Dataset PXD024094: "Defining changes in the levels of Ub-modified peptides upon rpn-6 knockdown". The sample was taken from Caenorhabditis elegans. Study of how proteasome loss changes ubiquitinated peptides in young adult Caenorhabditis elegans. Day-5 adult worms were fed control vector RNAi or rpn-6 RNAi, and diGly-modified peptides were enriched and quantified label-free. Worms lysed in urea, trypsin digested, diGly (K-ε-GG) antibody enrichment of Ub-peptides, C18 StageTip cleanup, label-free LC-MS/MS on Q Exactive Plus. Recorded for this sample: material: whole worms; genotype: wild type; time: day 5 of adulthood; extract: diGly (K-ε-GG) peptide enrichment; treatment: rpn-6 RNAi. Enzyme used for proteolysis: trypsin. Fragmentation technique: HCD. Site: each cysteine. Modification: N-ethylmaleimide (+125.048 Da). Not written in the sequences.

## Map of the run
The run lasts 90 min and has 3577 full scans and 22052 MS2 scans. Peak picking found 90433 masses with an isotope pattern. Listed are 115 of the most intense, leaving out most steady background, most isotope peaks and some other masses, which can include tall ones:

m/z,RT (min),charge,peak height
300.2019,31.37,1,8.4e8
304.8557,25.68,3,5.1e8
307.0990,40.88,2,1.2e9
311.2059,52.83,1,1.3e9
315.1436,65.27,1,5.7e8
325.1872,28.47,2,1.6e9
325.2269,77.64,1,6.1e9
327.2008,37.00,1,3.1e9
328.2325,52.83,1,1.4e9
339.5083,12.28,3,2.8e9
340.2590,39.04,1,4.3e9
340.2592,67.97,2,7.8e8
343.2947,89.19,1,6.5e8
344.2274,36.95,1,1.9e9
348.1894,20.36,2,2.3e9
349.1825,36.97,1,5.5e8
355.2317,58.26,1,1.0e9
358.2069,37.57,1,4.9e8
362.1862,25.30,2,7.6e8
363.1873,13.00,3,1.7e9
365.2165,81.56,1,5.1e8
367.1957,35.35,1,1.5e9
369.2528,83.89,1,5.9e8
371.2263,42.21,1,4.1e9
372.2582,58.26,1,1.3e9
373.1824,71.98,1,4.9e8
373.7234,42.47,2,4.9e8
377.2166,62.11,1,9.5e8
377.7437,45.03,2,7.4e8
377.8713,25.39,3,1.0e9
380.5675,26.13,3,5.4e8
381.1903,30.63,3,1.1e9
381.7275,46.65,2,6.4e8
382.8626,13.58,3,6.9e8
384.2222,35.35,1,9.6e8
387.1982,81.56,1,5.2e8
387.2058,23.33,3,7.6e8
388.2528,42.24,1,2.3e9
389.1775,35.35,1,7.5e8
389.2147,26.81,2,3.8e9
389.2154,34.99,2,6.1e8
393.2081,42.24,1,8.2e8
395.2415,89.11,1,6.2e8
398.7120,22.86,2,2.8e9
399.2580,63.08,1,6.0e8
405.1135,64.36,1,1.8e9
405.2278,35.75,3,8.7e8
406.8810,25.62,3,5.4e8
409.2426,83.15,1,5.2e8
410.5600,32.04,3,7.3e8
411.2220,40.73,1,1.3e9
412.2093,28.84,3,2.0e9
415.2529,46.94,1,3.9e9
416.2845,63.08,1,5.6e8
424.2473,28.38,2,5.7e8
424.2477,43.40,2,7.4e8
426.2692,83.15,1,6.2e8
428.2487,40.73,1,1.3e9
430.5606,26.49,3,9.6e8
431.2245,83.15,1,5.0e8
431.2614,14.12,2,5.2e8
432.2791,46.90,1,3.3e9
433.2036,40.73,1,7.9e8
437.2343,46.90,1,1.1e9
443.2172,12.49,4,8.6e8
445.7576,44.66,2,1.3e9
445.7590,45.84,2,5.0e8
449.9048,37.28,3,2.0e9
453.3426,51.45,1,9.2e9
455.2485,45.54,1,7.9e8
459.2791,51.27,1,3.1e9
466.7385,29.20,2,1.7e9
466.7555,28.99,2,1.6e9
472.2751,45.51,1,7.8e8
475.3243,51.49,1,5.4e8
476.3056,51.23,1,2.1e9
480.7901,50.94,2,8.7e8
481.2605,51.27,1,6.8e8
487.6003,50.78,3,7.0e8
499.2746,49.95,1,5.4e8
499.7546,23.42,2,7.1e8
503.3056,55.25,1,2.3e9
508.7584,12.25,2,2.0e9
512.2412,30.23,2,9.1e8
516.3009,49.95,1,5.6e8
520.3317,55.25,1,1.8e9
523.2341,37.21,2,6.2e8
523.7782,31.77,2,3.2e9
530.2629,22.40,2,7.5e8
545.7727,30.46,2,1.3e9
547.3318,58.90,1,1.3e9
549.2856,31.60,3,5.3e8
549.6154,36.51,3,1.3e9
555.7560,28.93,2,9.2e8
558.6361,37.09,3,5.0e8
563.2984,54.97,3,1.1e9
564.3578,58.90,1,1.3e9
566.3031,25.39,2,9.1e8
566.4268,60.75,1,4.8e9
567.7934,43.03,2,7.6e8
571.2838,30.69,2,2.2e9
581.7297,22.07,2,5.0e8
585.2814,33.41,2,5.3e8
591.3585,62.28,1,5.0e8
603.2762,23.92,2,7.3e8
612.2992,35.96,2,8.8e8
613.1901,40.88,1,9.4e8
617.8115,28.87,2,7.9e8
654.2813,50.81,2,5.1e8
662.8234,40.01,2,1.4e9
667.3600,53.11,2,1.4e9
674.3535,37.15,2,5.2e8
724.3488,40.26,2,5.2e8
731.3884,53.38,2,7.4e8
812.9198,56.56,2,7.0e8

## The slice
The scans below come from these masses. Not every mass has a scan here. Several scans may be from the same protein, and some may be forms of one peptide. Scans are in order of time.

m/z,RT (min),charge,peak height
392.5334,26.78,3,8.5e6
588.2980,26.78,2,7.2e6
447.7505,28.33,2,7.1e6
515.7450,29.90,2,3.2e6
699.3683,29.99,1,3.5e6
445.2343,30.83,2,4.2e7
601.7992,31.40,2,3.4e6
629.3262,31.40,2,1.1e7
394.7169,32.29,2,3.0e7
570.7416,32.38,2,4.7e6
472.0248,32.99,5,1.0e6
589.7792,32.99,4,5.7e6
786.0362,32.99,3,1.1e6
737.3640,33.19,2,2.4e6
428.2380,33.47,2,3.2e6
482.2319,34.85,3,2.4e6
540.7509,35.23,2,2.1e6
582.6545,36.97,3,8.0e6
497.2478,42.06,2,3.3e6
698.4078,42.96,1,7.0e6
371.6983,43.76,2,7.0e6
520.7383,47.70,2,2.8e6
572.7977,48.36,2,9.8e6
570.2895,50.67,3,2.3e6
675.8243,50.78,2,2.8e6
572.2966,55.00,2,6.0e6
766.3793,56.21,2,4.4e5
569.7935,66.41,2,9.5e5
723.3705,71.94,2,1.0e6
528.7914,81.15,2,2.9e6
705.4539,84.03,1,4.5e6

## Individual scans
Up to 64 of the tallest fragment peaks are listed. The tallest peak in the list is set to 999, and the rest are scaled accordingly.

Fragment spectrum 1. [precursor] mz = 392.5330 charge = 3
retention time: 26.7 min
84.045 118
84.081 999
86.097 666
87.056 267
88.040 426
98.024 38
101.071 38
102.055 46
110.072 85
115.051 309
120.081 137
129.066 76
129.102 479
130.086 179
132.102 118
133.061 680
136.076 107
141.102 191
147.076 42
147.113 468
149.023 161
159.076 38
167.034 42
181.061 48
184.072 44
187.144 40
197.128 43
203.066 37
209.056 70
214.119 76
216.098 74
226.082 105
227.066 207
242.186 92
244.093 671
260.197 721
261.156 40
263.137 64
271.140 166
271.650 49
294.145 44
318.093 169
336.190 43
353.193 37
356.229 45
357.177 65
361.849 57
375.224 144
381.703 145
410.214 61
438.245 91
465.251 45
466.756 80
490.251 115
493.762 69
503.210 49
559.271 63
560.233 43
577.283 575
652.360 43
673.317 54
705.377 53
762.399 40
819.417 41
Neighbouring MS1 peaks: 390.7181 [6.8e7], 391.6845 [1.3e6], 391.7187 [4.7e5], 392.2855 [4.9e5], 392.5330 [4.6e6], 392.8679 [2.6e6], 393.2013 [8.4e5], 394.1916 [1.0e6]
Labelled peaks:
- y1 +K, 147.11
- y2 +L, 260.20
- y3 +D, 375.22
- y4 +D, 490.25
- y5 +S, 577.28
- y6 +K(+114.04), 819.42
- y6(2+), 410.21
- y7(2+) +L, 466.76
- b2 +DQ, 244.09
- b3 +L, 357.18
- y1-H2O, 129.10
- y1-NH3, 130.09
- y2-H2O, 242.19
- y5-H2O, 559.27
- b2-H2O, 226.08
- b2-NH3, 227.07
- a1, 88.04
- a2, 216.10
- int SD, 203.07
- int SDD, 318.09
- int LK(+114.04), 356.23
- int K(+114.04)SDD, 560.23
- immonium Q-NH3, 84.05
- immonium K-NH3, 84.08
- immonium L/I, 86.10
- immonium Q, 101.07
Best candidate: DQLK(+114.04)SDDLK
Certainty: probable, 90%

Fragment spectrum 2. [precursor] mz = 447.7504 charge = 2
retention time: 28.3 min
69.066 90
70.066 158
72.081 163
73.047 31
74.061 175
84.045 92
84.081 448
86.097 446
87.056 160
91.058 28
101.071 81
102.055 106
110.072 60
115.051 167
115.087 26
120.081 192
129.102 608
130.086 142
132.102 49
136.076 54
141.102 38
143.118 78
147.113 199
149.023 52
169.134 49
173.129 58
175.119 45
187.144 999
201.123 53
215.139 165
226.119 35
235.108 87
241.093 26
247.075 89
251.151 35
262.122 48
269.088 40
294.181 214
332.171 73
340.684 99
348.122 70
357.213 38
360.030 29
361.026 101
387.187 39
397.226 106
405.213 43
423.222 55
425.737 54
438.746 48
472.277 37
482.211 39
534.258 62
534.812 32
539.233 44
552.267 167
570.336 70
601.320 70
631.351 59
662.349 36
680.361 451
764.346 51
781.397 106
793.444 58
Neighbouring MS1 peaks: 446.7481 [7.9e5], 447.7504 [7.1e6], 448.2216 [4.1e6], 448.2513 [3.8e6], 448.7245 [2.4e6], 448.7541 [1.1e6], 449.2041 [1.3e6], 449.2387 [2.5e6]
Labelled peaks:
- y1 +K, 147.11
- y2 +F, 294.18
- y3 +E, 423.22
- y4 +E, 552.27
- y5 +K, 680.36
- y5(2+), 340.68
- y6 +L, 793.44
- y6(2+), 397.23
- b2 +TL, 215.14
- b4 +KE, 472.28
- b5 +E, 601.32
- y1-H2O, 129.10
- y1-NH3, 130.09
- y3-H2O, 405.21
- y4-H2O, 534.26
- y5-H2O, 662.35
- y5-NH3(2+), 332.17
- a1, 74.06
- a2, 187.14
- prec-H2O(2+), 438.75
- int KEE, 387.19
- immonium E-H2O, 84.05
- immonium K-NH3, 84.08
- immonium L/I, 86.10
- immonium E, 102.06
- immonium F, 120.08
Best candidate: TLKEEFK
Certainty: confident, 98%

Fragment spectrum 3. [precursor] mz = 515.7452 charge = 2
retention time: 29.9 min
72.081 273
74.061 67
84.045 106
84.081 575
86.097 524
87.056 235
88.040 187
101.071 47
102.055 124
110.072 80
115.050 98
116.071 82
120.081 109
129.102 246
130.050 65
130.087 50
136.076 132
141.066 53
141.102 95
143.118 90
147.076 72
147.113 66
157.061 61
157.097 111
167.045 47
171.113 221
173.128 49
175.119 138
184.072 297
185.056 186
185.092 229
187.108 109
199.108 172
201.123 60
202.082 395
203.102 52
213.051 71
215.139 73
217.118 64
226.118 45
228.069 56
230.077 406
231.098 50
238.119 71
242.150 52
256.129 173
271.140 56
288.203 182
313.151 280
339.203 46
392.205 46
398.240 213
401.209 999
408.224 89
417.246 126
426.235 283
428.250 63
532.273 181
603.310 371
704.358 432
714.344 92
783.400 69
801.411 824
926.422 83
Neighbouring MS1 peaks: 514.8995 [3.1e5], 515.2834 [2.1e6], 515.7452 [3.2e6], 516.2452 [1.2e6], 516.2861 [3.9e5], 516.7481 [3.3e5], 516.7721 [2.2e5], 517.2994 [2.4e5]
Labelled peaks:
- y1 +R, 175.12
- y2 +L, 288.20
- y3 +E, 417.25
- y4 +D, 532.27
- y5 +A, 603.31
- y6 +T, 704.36
- y7 +P, 801.41
- y7(2+), 401.21
- b2 +ND, 230.08
- y7-H2O, 783.40
- y7-H2O(2+), 392.21
- b2-NH3, 213.05
- a1, 87.06
- a2, 202.08
- int PT-CO, 171.11
- int PT, 199.11
- immonium T, 74.06
- immonium E-H2O, 84.05
- immonium L/I, 86.10
- immonium D, 88.04
- immonium E, 102.06
Best candidate: NDPTADELR
Certainty: confident, 99%

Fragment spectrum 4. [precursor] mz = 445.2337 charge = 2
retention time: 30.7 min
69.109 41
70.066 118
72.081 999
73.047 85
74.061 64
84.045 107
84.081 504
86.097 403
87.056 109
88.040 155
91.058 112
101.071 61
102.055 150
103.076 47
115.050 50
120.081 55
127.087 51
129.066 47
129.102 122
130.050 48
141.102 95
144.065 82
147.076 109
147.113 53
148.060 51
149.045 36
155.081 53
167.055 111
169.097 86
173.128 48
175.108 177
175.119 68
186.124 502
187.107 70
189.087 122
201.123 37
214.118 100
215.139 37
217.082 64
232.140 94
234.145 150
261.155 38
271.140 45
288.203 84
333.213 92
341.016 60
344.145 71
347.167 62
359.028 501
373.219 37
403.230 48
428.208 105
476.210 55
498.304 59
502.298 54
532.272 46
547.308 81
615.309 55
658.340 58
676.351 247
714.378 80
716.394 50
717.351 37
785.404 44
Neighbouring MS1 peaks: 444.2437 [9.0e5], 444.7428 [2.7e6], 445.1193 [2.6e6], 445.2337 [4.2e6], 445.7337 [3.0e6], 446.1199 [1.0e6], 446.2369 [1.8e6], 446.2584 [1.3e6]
Labelled peaks:
- y1 +K, 147.11
- y2 +S, 234.15
- y3 +V, 333.21
- y5 +DV, 547.31
- y6 +E, 676.35
- b2 +NV, 214.12
- y1-H2O, 129.10
- y6-H2O, 658.34
- a1, 87.06
- a2, 186.12
- int VED, 344.15
- immonium V, 72.08
- immonium E-H2O, 84.05
- immonium K-NH3, 84.08
- immonium D, 88.04
- immonium E, 102.06
Best candidate: NVEDVVSK
Certainty: likely, 80%

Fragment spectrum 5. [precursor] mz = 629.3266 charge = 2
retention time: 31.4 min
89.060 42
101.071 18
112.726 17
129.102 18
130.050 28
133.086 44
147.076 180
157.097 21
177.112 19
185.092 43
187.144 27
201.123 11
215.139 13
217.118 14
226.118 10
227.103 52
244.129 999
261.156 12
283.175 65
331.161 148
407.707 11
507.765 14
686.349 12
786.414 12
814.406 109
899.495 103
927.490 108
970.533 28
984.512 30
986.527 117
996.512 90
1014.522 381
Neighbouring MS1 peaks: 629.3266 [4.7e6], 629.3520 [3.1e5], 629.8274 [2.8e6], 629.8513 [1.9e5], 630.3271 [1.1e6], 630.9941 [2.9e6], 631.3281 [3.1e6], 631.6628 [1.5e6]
Labelled peaks:
- y1 +Q, 147.08
- y2 +P, 244.13
- y3 +S, 331.16
- b2 +TI, 215.14
- b6, 686.35
- b7 +Q, 814.41
- b7(2+), 407.71
- b8 +I, 927.49
- b9 +S, 1014.52
- b9(2+), 507.77
- y1-NH3, 130.05
- y2-H2O, 226.12
- y2-NH3, 227.10
- b9-H2O, 996.51
- a2, 187.14
- a7, 786.41
- a8, 899.50
- a9, 986.53
- int SP-CO, 157.10
- int SP, 185.09
- int IS, 201.12
- immonium Q, 101.07
Best candidate: TIREEGQISPQ
Certainty: confident, 99%

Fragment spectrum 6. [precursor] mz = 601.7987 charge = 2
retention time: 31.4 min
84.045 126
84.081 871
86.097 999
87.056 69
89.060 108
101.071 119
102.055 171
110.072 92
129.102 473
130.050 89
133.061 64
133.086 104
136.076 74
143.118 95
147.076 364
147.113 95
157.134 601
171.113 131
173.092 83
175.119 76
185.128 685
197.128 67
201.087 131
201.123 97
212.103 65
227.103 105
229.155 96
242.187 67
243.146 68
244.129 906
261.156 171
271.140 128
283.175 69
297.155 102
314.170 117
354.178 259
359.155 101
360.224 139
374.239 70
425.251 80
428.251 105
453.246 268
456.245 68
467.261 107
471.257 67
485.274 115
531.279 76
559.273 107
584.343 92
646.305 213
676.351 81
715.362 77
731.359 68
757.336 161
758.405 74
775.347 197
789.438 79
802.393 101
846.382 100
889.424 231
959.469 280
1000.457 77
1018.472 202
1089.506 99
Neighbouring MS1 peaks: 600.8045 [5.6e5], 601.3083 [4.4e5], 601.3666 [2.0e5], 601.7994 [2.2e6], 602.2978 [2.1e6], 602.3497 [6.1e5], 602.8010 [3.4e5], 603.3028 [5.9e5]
Labelled peaks:
- y1 +Q, 147.08
- y2 +P, 244.13
- y3 +D, 359.16
- y6 +DKI, 715.36
- y7 +S, 802.39
- y8 +S, 889.42
- y9 +E, 1018.47
- y10 +A, 1089.51
- b2 +LA, 185.13
- b3 +E, 314.17
- b7, 731.36
- b9 +ID, 959.47
- y1-NH3, 130.05
- y2-NH3, 227.10
- y9-H2O, 1000.46
- a2, 157.13
- int AE-CO, 173.09
- int AE, 201.09
- int KI, 242.19
- immonium E-H2O, 84.05
- immonium K-NH3, 84.08
- immonium L/I, 86.10
- immonium Q, 101.07
- immonium E, 102.06
Best candidate: LAESSDKIDPQ
Certainty: confident, 99%

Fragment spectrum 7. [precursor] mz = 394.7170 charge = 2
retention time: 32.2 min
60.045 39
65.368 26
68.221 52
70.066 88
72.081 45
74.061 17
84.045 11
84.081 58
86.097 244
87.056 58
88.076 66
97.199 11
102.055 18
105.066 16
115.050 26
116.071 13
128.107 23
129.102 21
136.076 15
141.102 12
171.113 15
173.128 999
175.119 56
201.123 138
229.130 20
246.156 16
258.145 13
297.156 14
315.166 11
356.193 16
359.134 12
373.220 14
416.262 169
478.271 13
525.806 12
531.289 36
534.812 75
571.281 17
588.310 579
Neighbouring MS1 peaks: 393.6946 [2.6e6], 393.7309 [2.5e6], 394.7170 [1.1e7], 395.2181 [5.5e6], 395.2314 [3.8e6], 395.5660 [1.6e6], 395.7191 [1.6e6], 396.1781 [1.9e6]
Labelled peaks:
- y1 +R, 175.12
- y2 +A, 246.16
- y4 +GI, 416.26
- y5 +D, 531.29
- y6 +G, 588.31
- b2 +SI, 201.12
- b3 +G, 258.15
- y2-NH3, 229.13
- y6-NH3, 571.28
- a1, 60.05
- a2, 173.13
- int IG, 171.11
- immonium L/I, 86.10
Best candidate: SIGDGIAR
Certainty: probable, 95%

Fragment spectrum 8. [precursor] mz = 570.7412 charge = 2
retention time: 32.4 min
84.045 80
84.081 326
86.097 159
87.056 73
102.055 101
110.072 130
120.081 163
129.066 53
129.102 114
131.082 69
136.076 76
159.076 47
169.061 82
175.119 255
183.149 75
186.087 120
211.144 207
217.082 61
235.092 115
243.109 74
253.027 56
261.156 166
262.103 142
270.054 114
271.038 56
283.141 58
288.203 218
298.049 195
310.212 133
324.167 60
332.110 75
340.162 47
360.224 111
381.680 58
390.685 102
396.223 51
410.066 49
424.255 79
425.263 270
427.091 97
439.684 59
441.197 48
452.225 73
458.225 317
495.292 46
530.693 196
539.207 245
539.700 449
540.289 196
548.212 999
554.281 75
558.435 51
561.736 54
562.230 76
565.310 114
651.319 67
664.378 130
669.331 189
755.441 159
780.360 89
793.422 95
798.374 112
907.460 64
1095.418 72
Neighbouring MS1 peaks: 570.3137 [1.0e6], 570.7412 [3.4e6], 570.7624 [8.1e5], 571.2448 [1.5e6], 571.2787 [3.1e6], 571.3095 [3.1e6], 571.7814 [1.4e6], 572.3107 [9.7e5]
Labelled peaks:
- y1 +R, 175.12
- y2 +L, 288.20
- y3 +H, 425.26
- y4 +D, 540.29
- y5 +E, 669.33
- y6 +E, 798.37
- y5-H2O, 651.32
- y6-H2O, 780.36
- y6-H2O(2+), 390.69
- prec-H2O(2+), 561.74
- prec-NH3(2+), 562.23
- immonium E-H2O, 84.05
- immonium L/I, 86.10
- immonium N, 87.06
- immonium E, 102.06
- immonium H, 110.07
Best candidate: CNEEDHLR
Certainty: confident, 99%

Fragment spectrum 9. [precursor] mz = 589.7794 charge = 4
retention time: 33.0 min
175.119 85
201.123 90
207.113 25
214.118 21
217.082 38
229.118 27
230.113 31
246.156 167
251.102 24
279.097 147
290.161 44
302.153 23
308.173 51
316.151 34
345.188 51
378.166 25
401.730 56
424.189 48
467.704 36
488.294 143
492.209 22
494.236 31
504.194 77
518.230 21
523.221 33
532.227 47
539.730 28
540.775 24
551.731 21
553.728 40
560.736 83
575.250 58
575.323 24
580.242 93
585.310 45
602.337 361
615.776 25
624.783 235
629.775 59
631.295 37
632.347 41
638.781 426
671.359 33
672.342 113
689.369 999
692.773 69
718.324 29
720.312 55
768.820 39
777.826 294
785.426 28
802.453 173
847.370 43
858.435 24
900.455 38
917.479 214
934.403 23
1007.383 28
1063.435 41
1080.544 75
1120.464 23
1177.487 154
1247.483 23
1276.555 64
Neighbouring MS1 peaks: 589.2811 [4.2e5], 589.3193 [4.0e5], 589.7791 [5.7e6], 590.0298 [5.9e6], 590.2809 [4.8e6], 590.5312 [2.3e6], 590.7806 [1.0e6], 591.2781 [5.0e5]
Labelled peaks:
- y1 +R, 175.12
- y2 +A, 246.16
- y3 +K(+114.04), 488.29
- y4 +N, 602.34
- y5 +S, 689.37
- y5(2+), 345.19
- y6 +I, 802.45
- y6(2+), 401.73
- y7 +D, 917.48
- y8 +Y, 1080.54
- y8(2+), 540.78
- b3 +GIH, 308.17
- b5 +GE, 494.24
- b6 +H, 631.30
- b6(2+), 316.15
- b7 +S, 718.32
- b8 +E, 847.37
- b8(2+), 424.19
- b9 +S, 934.40
- b9(2+), 467.70
- b10 +E, 1063.44
- b10(2+), 532.23
- b11 +G, 1120.46
- b11(2+), 560.74
- b12 +G, 1177.49
- b13 +V, 1276.56
- b13(2+), 638.78
- b14(2+) +Y, 720.31
- b15(2+) +D, 777.83
- y4-NH3, 585.31
- y5-H2O, 671.36
- y5-NH3, 672.34
- y6-NH3, 785.43
- y7-NH3, 900.46
- b3-H2O, 290.16
- b10-H2O(2+), 523.22
- b11-H2O(2+), 551.73
- b12-H2O(2+), 580.24
- b13-H2O(2+), 629.78
- b15-H2O(2+), 768.82
- int IS, 201.12
- int GGV, 214.12
- int SE, 217.08
- int DI, 229.12
- int YD-CO, 251.10
- int YD, 279.10
- int VYD, 378.17
Best candidate: GIHGEHSESEGGVYDISNK(+114.04)AR
Certainty: confident, 99%

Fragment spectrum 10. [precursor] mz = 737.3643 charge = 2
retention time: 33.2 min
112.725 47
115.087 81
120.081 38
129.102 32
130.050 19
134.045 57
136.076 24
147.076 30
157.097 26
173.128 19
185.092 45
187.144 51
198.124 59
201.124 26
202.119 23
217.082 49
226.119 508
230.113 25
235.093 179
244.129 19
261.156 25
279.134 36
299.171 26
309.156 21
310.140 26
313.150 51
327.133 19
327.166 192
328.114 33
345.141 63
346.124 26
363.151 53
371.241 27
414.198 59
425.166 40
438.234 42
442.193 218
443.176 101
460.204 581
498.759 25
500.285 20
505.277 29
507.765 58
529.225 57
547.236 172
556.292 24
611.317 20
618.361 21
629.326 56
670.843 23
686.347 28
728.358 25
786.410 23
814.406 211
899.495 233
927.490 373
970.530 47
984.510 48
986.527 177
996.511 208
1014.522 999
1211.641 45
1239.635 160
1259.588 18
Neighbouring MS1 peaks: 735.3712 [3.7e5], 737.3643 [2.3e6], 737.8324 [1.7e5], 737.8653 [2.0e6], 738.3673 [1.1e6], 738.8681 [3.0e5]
Compared with scan 5, this peptide measures about 216.08 Da heavier. The peaks in common include that scan's b6, b7, b8, b9 and b9(2+). Shifted by that mass: scan 5's y1 to 363.15 (y3 here), y2 to 460.20 (y4 here), y3 to 547.24 (y5 here).
Labelled peaks:
- y1 +D, 134.05
- y2 +T, 235.09
- y3 +Q, 363.15
- y4 +P, 460.20
- y5 +S, 547.24
- y11, 1259.59
- b3 +TIR, 371.24
- b4 +E, 500.29
- b5 +E, 629.33
- b6 +G, 686.35
- b7 +Q, 814.41
- b8 +I, 927.49
- b9 +S, 1014.52
- b9(2+), 507.77
- b10(2+) +P, 556.29
- b11 +Q, 1239.64
- b12(2+) +T, 670.84
- y2-H2O, 217.08
- y3-H2O, 345.14
- y3-NH3, 346.12
- y4-H2O, 442.19
- y4-NH3, 443.18
- y5-H2O, 529.23
- b5-H2O, 611.32
- b9-H2O, 996.51
- b9-H2O(2+), 498.76
- a2, 187.14
- a7, 786.41
- a8, 899.50
- a9, 986.53
- a11, 1211.64
- prec-H2O(2+), 728.36
- int SP-CO, 157.10
- int IS-CO, 173.13
- int SP, 185.09
- int PQ-CO, 198.12
- int IS, 201.12
- int QT-CO, 202.12
- int PQ, 226.12
- int QT, 230.11
- int GQI, 299.17
- int PQT-H2O, 309.16
- int SPQ, 313.15
- int PQT, 327.17
- int SPQT, 414.20
Best candidate: TIREEGQISPQTD
Certainty: confident, 99%

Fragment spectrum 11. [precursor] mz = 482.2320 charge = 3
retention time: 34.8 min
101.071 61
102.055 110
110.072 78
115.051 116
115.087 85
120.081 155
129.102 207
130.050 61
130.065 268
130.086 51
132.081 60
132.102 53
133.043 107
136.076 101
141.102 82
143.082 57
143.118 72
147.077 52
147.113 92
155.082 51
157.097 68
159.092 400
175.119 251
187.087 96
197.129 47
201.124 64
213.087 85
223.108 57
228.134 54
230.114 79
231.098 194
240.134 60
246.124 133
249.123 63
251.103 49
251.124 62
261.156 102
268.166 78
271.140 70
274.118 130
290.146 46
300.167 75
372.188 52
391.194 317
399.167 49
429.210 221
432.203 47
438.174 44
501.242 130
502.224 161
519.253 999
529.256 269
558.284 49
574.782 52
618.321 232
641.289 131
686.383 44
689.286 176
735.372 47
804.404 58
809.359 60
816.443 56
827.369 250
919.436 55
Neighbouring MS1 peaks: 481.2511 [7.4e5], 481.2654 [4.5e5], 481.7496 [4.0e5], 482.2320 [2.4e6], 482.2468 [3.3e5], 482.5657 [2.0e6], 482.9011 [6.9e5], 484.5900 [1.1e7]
Labelled peaks:
- y1 +R, 175.12
- y3 +SE, 391.19
- y4 +Q, 519.25
- y5 +V, 618.32
- y6 +W, 804.40
- y7 +D, 919.44
- b3 +NGK, 300.17
- b4 +E, 429.21
- b6 +PD, 641.29
- b7 +W, 827.37
- y4-H2O, 501.24
- y4-NH3, 502.22
- y4-H2O(2+), 251.12
- b7-H2O, 809.36
- int PD, 213.09
- int VQ, 228.13
- int PDW, 399.17
- immonium Q, 101.07
- immonium E, 102.06
- immonium W, 159.09
Best candidate: NGKEPDWVQSER
Certainty: confident, 99%

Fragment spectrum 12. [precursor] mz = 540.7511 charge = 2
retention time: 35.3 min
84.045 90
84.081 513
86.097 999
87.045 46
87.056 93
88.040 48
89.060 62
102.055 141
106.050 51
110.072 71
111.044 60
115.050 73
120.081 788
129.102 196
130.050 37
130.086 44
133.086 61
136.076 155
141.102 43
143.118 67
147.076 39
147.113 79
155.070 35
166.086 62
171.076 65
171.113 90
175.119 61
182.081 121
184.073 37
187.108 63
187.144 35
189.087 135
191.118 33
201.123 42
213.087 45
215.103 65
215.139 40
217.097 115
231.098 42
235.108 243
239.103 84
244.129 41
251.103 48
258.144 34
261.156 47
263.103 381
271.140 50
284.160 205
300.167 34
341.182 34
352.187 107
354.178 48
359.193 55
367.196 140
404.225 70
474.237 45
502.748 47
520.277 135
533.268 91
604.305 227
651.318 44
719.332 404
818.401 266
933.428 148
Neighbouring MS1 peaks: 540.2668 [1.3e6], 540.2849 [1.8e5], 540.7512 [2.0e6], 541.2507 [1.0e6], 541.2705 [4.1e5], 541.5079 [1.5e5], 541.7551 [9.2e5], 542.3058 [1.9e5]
Labelled peaks:
- y1 +R, 175.12
- y3 +QT, 404.23
- y4 +E, 533.27
- y5 +A, 604.31
- y6 +D, 719.33
- y7 +V, 818.40
- y8 +D, 933.43
- b2 +FD, 263.10
- a2, 235.11
- immonium E-H2O, 84.05
- immonium D, 88.04
- immonium E, 102.06
- immonium F, 120.08
Best candidate: FDVDAEQTR
Certainty: confident, 99%

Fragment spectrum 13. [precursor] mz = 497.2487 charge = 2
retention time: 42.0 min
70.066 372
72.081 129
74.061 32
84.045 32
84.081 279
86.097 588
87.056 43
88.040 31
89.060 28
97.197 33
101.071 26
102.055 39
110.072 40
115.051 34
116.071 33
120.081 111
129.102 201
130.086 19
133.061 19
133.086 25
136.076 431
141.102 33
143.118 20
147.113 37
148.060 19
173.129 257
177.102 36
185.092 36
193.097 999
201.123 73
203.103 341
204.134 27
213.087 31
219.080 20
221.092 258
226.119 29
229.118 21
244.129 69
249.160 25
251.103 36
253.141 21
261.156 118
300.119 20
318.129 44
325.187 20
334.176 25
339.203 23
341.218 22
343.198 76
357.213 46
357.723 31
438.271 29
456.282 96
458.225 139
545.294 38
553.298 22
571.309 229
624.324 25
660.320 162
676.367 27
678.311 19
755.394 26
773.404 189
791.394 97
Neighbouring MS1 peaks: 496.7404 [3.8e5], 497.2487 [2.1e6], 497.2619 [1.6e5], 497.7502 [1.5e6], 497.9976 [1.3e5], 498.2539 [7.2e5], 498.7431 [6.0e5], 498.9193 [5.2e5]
Labelled peaks:
- y2 +PS, 203.10
- y3 +D, 318.13
- y5 +KV, 545.29
- y6 +D, 660.32
- y7 +L, 773.40
- b2 +GY, 221.09
- b3 +L, 334.18
- b6 +DKV, 676.37
- b7 +D, 791.39
- y1-H2O, 88.04
- y2-H2O, 185.09
- y3-H2O, 300.12
- y7-H2O, 755.39
- a2, 193.10
- int LD-CO, 201.12
- int DP, 213.09
- int LD, 229.12
- int DK, 244.13
- int DKV, 343.20
- int LDK, 357.21
- int LDKV, 456.28
- int DKVD, 458.23
- immonium P, 70.07
- immonium V, 72.08
- immonium K-NH3, 84.08
- immonium L/I, 86.10
- immonium Y, 136.08
Best candidate: GYLDKVDPS
Certainty: confident, 98%

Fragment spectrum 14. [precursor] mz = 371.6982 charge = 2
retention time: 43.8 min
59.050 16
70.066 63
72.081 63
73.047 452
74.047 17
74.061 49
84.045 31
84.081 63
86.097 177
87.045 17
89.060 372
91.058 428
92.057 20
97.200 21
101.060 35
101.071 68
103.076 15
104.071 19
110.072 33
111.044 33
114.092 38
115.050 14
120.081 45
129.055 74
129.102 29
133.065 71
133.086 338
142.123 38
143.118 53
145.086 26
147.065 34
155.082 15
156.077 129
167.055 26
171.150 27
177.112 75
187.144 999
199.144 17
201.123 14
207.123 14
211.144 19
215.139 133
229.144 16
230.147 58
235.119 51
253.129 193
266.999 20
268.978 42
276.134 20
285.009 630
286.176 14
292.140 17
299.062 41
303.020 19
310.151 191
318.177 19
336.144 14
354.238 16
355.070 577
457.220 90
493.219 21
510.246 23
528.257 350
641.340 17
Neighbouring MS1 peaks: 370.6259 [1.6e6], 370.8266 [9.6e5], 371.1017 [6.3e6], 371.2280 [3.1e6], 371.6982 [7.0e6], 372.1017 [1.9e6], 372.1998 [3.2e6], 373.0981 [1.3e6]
Labelled peaks:
- y1 +H, 156.08
- y2 +P, 253.13
- y3 +G, 310.15
- y4 +F, 457.22
- y5 +A, 528.26
- y6 +I, 641.34
- b2 +TI, 215.14
- b3 +A, 286.18
- y2-H2O, 235.12
- y3-H2O, 292.14
- a1, 74.06
- a2, 187.14
- int AFG, 276.13
- immonium P, 70.07
- immonium L/I, 86.10
- immonium H, 110.07
- immonium F, 120.08
Best candidate: TIAFGPH
Certainty: confident, 99%

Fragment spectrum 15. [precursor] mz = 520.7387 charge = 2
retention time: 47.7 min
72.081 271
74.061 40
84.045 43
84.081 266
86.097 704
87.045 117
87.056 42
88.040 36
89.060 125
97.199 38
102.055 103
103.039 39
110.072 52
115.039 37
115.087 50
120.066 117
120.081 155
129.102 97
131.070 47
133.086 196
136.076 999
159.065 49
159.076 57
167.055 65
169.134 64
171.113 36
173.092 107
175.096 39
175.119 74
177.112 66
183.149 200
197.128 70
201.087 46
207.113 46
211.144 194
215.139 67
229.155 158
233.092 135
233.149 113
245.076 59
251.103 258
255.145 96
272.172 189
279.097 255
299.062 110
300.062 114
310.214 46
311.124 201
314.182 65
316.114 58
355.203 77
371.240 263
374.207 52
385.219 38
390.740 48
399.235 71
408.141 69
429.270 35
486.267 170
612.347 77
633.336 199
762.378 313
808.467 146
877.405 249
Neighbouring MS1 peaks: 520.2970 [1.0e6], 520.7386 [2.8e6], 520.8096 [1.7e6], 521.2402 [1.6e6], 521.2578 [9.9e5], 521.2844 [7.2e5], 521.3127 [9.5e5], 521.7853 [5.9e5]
Labelled peaks:
- y1 +R, 175.12
- y2 +P, 272.17
- y3 +V, 371.24
- y4 +D, 486.27
- y5 +F, 633.34
- y6 +E, 762.38
- y7 +D, 877.41
- b2 +YD, 279.10
- b3 +E, 408.14
- y2-NH3, 255.15
- a2, 251.10
- int VP-CO, 169.13
- int VP, 197.13
- int DE, 245.08
- immonium V, 72.08
- immonium E-H2O, 84.05
- immonium D, 88.04
- immonium E, 102.06
- immonium F, 120.08
- immonium Y, 136.08
Best candidate: YDEFDVPR
Certainty: confident, 99%

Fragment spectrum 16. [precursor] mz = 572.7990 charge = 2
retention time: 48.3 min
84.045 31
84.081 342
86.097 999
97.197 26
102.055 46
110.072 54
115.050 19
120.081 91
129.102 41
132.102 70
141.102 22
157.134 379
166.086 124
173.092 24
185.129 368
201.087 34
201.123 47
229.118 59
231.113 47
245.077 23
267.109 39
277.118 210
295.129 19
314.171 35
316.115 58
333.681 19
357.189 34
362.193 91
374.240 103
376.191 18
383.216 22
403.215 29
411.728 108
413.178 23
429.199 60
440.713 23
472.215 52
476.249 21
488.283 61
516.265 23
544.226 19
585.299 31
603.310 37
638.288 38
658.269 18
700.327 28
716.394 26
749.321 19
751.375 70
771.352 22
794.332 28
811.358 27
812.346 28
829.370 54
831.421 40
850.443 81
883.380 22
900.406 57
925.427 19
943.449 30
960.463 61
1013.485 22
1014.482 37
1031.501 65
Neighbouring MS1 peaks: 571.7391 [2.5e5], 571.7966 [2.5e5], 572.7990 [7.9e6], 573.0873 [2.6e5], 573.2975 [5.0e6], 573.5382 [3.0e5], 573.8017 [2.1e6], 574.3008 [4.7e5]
Labelled peaks:
- y1 +L, 132.10
- y2 +K(+114.04), 374.24
- y3 +N, 488.28
- y4 +D, 603.31
- y5 +L, 716.39
- y6 +D, 831.42
- y7 +E, 960.46
- y8 +A, 1031.50
- b2 +IA, 185.13
- b3 +E, 314.17
- b4 +D, 429.20
- b7 +LDN, 771.35
- b8 +K(+114.04), 1013.49
- y4-H2O, 585.30
- y8-NH3, 1014.48
- a2, 157.13
- int AE-CO, 173.09
- int AE, 201.09
- int DL-CO, 201.12
- int DL, 229.12
- int ED, 245.08
- int AED, 316.12
- int NK(+114.04), 357.19
- int DNK(+114.04), 472.22
- immonium E-H2O, 84.05
- immonium L/I, 86.10
- immonium E, 102.06
Best candidate: IAEDLDNK(+114.04)L
Certainty: confident, 99%

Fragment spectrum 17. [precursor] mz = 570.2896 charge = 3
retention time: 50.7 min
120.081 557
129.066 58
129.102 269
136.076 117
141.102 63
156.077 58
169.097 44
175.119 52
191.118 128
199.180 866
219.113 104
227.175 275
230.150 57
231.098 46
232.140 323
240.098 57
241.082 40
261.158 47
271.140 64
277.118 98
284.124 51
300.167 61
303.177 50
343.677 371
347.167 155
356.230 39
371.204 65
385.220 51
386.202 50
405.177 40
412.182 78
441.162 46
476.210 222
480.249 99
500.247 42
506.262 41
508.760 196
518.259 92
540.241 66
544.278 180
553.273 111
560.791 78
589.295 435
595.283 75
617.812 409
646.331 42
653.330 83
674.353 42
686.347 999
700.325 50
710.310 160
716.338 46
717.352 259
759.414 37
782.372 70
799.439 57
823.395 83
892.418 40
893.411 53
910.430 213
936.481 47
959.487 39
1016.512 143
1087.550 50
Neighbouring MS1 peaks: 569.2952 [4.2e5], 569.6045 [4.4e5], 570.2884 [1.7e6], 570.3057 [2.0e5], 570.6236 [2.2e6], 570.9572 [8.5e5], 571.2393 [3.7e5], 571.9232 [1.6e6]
Labelled peaks:
- y4, 518.26
- y5 +A, 589.30
- y6 +P, 686.35
- y6(2+), 343.68
- y7 +L, 799.44
- b2 +TK, 230.15
- b4 +EF, 506.26
- b5 +F, 653.33
- b6 +E, 782.37
- b7 +Q, 910.43
- b9(2+) +LP, 560.79
- y1-H2O, 129.10
- y3-H2O, 385.22
- y3-NH3, 386.20
- y4-H2O, 500.25
- b7-H2O, 892.42
- b7-NH3, 893.41
- int PAD, 284.12
- int FEQ, 405.18
- int PADQ, 412.18
- int PADQQ, 540.24
- immonium F, 120.08
Best candidate: TKEFFEQLPADQQK
Certainty: confident, 99%

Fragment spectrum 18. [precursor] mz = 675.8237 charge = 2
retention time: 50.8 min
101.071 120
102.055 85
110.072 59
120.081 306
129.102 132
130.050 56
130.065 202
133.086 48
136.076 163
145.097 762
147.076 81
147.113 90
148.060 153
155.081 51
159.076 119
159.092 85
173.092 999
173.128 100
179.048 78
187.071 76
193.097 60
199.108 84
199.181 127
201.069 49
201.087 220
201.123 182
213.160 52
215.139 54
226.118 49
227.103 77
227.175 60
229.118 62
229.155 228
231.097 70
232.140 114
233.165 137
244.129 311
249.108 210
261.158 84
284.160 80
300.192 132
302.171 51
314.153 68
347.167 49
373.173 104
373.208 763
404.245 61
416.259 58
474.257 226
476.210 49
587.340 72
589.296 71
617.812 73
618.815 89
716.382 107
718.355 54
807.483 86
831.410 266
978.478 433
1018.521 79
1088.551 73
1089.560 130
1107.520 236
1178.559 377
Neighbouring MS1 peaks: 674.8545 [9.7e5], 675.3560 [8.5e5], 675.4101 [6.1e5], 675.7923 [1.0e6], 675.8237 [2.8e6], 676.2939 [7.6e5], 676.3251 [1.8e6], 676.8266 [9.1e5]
Labelled peaks:
- y1 +K, 147.11
- y3 +PE, 373.21
- y4 +T, 474.26
- y5 +L, 587.34
- y6 +E, 716.38
- y7 +D, 831.41
- y8 +F, 978.48
- y9 +E, 1107.52
- y10 +A, 1178.56
- b2 +TA, 173.09
- b3 +A, 244.13
- b4 +E, 373.17
- y1-H2O, 129.10
- b2-H2O, 155.08
- b3-H2O, 226.12
- a2, 145.10
- int TP, 199.11
- int AE, 201.09
- int LT, 215.14
- int PE, 227.10
- immonium E, 102.06
- immonium F, 120.08
Best candidate: TAAEFDELTPEK
Certainty: confident, 99%

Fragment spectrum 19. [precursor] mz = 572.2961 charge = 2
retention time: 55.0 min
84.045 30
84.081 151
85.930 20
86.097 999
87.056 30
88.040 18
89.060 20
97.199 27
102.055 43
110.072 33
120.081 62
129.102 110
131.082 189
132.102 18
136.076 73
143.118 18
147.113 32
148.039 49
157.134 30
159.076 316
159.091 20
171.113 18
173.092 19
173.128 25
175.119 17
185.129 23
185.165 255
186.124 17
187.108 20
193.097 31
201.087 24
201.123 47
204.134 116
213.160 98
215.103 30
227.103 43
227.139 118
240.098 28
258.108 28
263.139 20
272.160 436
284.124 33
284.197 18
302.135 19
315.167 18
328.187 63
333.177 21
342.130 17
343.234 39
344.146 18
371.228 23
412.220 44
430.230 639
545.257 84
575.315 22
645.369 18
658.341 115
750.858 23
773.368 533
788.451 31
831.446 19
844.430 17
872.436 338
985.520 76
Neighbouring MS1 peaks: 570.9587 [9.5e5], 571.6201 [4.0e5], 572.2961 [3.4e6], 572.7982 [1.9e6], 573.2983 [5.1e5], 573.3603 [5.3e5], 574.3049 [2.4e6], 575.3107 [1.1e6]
Labelled peaks:
- y1 +K, 147.11
- y2 +G, 204.13
- y3 +E, 333.18
- y4 +P, 430.23
- y5 +D, 545.26
- y6 +L, 658.34
- y7 +D, 773.37
- y8 +V, 872.44
- y9 +L, 985.52
- b2 +SA, 159.08
- b3 +L, 272.16
- b4 +V, 371.23
- y1-H2O, 129.10
- y2-H2O, 186.12
- y2-NH3, 187.11
- y3-H2O, 315.17
- y4-H2O, 412.22
- a2, 131.08
- a4, 343.23
- int AL-CO, 157.13
- int AL, 185.13
- int LV-CO, 185.17
- int LV, 213.16
- int VD, 215.10
- int PE, 227.10
- int PEG, 284.12
- int ALV, 284.20
- int LVD, 328.19
- int DPE, 342.13
- int DLD, 344.15
- immonium E-H2O, 84.05
- immonium K-NH3, 84.08
- immonium L/I, 86.10
- immonium D, 88.04
- immonium E, 102.06
Best candidate: SALVDLDPEGK
Certainty: confident, 99%

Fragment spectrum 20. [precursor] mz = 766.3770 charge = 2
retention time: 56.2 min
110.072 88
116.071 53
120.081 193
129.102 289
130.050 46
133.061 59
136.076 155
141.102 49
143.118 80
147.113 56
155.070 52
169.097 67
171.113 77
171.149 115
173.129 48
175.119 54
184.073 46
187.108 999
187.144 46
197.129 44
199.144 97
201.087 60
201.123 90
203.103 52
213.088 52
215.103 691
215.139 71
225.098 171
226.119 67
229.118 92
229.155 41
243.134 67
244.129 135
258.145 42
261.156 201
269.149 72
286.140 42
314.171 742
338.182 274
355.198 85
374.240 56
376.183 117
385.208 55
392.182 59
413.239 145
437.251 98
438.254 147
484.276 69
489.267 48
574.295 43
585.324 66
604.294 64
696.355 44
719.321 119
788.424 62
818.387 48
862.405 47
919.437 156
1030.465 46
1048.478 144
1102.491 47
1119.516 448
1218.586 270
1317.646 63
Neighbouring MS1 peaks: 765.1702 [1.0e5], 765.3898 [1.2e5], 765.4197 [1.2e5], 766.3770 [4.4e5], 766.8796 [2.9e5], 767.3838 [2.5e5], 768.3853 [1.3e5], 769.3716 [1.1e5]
Labelled peaks:
- y1 +N, 133.06
- y2 +K, 261.16
- y3 +D, 376.18
- y4 +I, 489.27
- y5 +D, 604.29
- y6 +D, 719.32
- y7 +V, 818.39
- y8 +T, 919.44
- y9 +E, 1048.48
- y10 +A, 1119.52
- y11 +V, 1218.59
- y12 +V, 1317.65
- b2 +DV, 215.10
- b3 +V, 314.17
- b4 +V, 413.24
- b5 +A, 484.28
- y2-NH3, 244.13
- y9-H2O, 1030.47
- y10-NH3, 1102.49
- b7-H2O, 696.36
- a2, 187.11
- int VA-CO, 143.12
- int VA, 171.11
- int VV-CO, 171.15
- int TV-CO, 173.13
- int VV, 199.14
- int AE, 201.09
- int TV, 201.12
- int DI, 229.12
Best candidate: DVVVAETVDDIDKN
Certainty: confident, 99%

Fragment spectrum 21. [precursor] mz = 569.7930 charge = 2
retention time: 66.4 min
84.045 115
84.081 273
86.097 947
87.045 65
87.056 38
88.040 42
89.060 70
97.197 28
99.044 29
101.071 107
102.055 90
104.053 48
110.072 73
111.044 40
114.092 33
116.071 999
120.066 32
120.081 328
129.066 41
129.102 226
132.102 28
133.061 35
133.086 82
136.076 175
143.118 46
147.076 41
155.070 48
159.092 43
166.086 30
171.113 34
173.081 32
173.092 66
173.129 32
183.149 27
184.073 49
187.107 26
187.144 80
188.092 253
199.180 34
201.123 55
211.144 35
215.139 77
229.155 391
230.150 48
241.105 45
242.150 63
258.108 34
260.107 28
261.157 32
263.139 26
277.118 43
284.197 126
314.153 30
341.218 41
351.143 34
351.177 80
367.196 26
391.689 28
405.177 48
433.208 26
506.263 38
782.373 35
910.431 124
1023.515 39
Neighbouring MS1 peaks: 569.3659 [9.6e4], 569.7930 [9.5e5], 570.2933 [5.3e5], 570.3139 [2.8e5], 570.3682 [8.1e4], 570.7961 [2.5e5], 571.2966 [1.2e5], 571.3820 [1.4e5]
Relative to scan 17, the neutral mass is about 570.28 Da lighter. Shared peaks include that scan's b2, b4, b6 and b7. Shifted by that mass: that scan's y6 to 116.07 (y1 here).
Labelled peaks:
- y1 +P, 116.07
- y2 +L, 229.16
- b2 +TK, 230.15
- b4 +EF, 506.26
- b6 +FE, 782.37
- b6(2+), 391.69
- b7 +Q, 910.43
- b8 +L, 1023.52
- y2-H2O, 211.14
- int QL, 242.15
- int EQ, 258.11
- int EF, 277.12
- int FEQ, 405.18
- immonium E-H2O, 84.05
- immonium K-NH3, 84.08
- immonium L/I, 86.10
- immonium Q, 101.07
- immonium E, 102.06
- immonium F, 120.08
Best candidate: TKEFFEQLP
Certainty: probable, 95%

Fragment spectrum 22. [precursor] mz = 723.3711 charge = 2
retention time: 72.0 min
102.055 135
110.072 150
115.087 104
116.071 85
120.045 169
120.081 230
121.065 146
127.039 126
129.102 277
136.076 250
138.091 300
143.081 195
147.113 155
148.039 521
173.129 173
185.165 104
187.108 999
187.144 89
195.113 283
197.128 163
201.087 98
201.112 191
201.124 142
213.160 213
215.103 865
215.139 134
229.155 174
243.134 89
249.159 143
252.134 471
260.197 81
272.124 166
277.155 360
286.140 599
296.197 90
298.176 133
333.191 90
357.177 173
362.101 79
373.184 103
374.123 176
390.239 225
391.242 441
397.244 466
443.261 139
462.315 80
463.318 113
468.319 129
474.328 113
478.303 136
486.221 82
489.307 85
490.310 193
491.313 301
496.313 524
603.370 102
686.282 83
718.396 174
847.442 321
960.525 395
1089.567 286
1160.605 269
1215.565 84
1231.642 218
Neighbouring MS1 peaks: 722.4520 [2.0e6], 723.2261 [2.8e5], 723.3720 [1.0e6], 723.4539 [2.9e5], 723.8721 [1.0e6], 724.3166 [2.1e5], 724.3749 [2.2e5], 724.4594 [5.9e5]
Labelled peaks:
- y1 +K, 147.11
- y2 +L, 260.20
- y4 +TL, 474.33
- y5 +E, 603.37
- y6 +D, 718.40
- y7 +E, 847.44
- y8 +L, 960.53
- y9 +E, 1089.57
- y10 +A, 1160.61
- y11 +A, 1231.64
- b2 +DV, 215.10
- b3 +A, 286.14
- b4 +A, 357.18
- b5 +E, 486.22
- y1-H2O, 129.10
- a2, 187.11
- int AAE, 272.12
- immonium E, 102.06
Best candidate: DVAAELEDETLLK
Certainty: confident, 99%

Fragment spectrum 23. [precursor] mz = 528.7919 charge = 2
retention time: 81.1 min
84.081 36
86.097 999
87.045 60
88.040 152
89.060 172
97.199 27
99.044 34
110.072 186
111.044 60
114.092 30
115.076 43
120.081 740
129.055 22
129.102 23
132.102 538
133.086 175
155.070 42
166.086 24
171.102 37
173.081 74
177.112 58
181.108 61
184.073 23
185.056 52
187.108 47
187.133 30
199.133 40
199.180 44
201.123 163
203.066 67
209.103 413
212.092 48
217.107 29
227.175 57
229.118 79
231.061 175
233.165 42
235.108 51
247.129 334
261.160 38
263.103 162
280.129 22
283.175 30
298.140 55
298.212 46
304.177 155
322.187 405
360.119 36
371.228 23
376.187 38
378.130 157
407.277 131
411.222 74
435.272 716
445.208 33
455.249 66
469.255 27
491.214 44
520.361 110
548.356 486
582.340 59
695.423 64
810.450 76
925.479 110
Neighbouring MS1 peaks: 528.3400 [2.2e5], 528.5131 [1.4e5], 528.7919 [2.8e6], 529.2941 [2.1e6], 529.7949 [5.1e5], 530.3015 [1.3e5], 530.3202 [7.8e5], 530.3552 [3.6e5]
Labelled peaks:
- y1 +L, 132.10
- y2 +D, 247.13
- b2 +HA, 209.10
- b3 +L, 322.19
- b4 +I, 435.27
- b5 +I, 548.36
- b6 +F, 695.42
- b7 +D, 810.45
- b8 +D, 925.48
- y1-H2O, 114.09
- y2-H2O, 229.12
- y4-H2O, 491.21
- b3-H2O, 304.18
- a2, 181.11
- a4, 407.28
- a5, 520.36
- int LI-CO, 199.18
- int DD-CO, 203.07
- int LI, 227.18
- int DD, 231.06
- int IF-CO, 233.17
- int FD-CO, 235.11
- int IF, 261.16
- int FD, 263.10
- int ALI, 298.21
- int IFD, 376.19
- int FDD, 378.13
- immonium L/I, 86.10
- immonium D, 88.04
- immonium H, 110.07
- immonium F, 120.08
Best candidate: HALIIFDDL
Certainty: confident, 99%

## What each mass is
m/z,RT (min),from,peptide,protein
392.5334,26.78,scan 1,DQLK(+114.04)SDDLK,anc-1
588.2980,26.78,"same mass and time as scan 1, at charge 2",DQLK(+114.04)SDDLK,anc-1
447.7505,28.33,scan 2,TLKEEFK,npa-1
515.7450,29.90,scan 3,NDPTADELR,anc-1
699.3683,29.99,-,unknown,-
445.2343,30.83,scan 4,NVEDVVSK (uncertain),"anc-1, if the peptide is right"
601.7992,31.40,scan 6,LAESSDKIDPQ,anc-1
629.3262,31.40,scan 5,TIREEGQISPQ,atp-1
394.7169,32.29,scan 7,SIGDGIAR,atp-1
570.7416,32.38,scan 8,CNEEDHLR,F46H5.3
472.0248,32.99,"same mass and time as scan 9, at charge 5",GIHGEHSESEGGVYDISNK(+114.04)AR,F46H5.3
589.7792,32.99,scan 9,GIHGEHSESEGGVYDISNK(+114.04)AR,F46H5.3
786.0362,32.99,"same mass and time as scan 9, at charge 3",GIHGEHSESEGGVYDISNK(+114.04)AR,F46H5.3
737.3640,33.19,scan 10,TIREEGQISPQTD,atp-1
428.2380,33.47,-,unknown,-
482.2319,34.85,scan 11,NGKEPDWVQSER,calu-1
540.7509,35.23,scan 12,FDVDAEQTR,anc-1
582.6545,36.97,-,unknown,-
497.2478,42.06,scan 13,GYLDKVDPS,atp-1
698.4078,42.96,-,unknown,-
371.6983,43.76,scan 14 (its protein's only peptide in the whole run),TIAFGPH,mig-6 (rests on one peptide)
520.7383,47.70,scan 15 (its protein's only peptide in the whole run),YDEFDVPR,FIP (Fungus-Induced Protein) Related (Q23604) (rests on one peptide)
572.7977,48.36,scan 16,IAEDLDNK(+114.04)L,anc-1
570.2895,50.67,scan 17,TKEFFEQLPADQQK,npa-1
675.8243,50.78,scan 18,TAAEFDELTPEK,calu-1
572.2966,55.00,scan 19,SALVDLDPEGK,F46H5.3
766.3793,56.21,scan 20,DVVVAETVDDIDKN,calu-1
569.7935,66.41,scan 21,TKEFFEQLP,npa-1
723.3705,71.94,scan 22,DVAAELEDETLLK,anc-1
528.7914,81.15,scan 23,HALIIFDDL,atp-1
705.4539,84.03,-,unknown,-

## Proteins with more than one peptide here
- Scans 1, 3, 6, 12, 16 and 22: 6 peptides of Nuclear anchorage protein 1 (anc-1, Q9N4M4). These scans cover residues 3231-3241, 3416-3424, 3715-3723, 3732-3744, 3809-3817 and 3856-3864 of its 8545 residues. Scan 4 may belong here too.
- Scans 2, 17 and 21: 3 peptides of Nematode polyprotein allergen related, post-translationnally cleaved, the diverse 14.5 kDa cleavage products bind lipids and retinol (164.6 kD) (Npa-1) (npa-1, G5EF32). These scans cover residues 695-701 and 806-819 of its 1440 residues.
- Scans 5, 7, 10, 13 and 23: 5 peptides of ATP synthase subunit alpha, mitochondrial (atp-1, Q9XXK1). These scans cover residues 61-68, 291-299, 479-487 and 510-522 of its 538 residues.
- Scans 8, 9 and 19: 3 peptides of Probable arginine kinase F46H5.3 (F46H5.3, Q10454). These scans cover residues 148-158, 263-270 and 350-370 of its 396 residues.
- Scans 11, 18 and 20: 3 peptides of Reticulocalbin-3 (calu-1, G5EBH7). These scans cover residues 49-60, 183-196 and 220-231 of its 314 residues.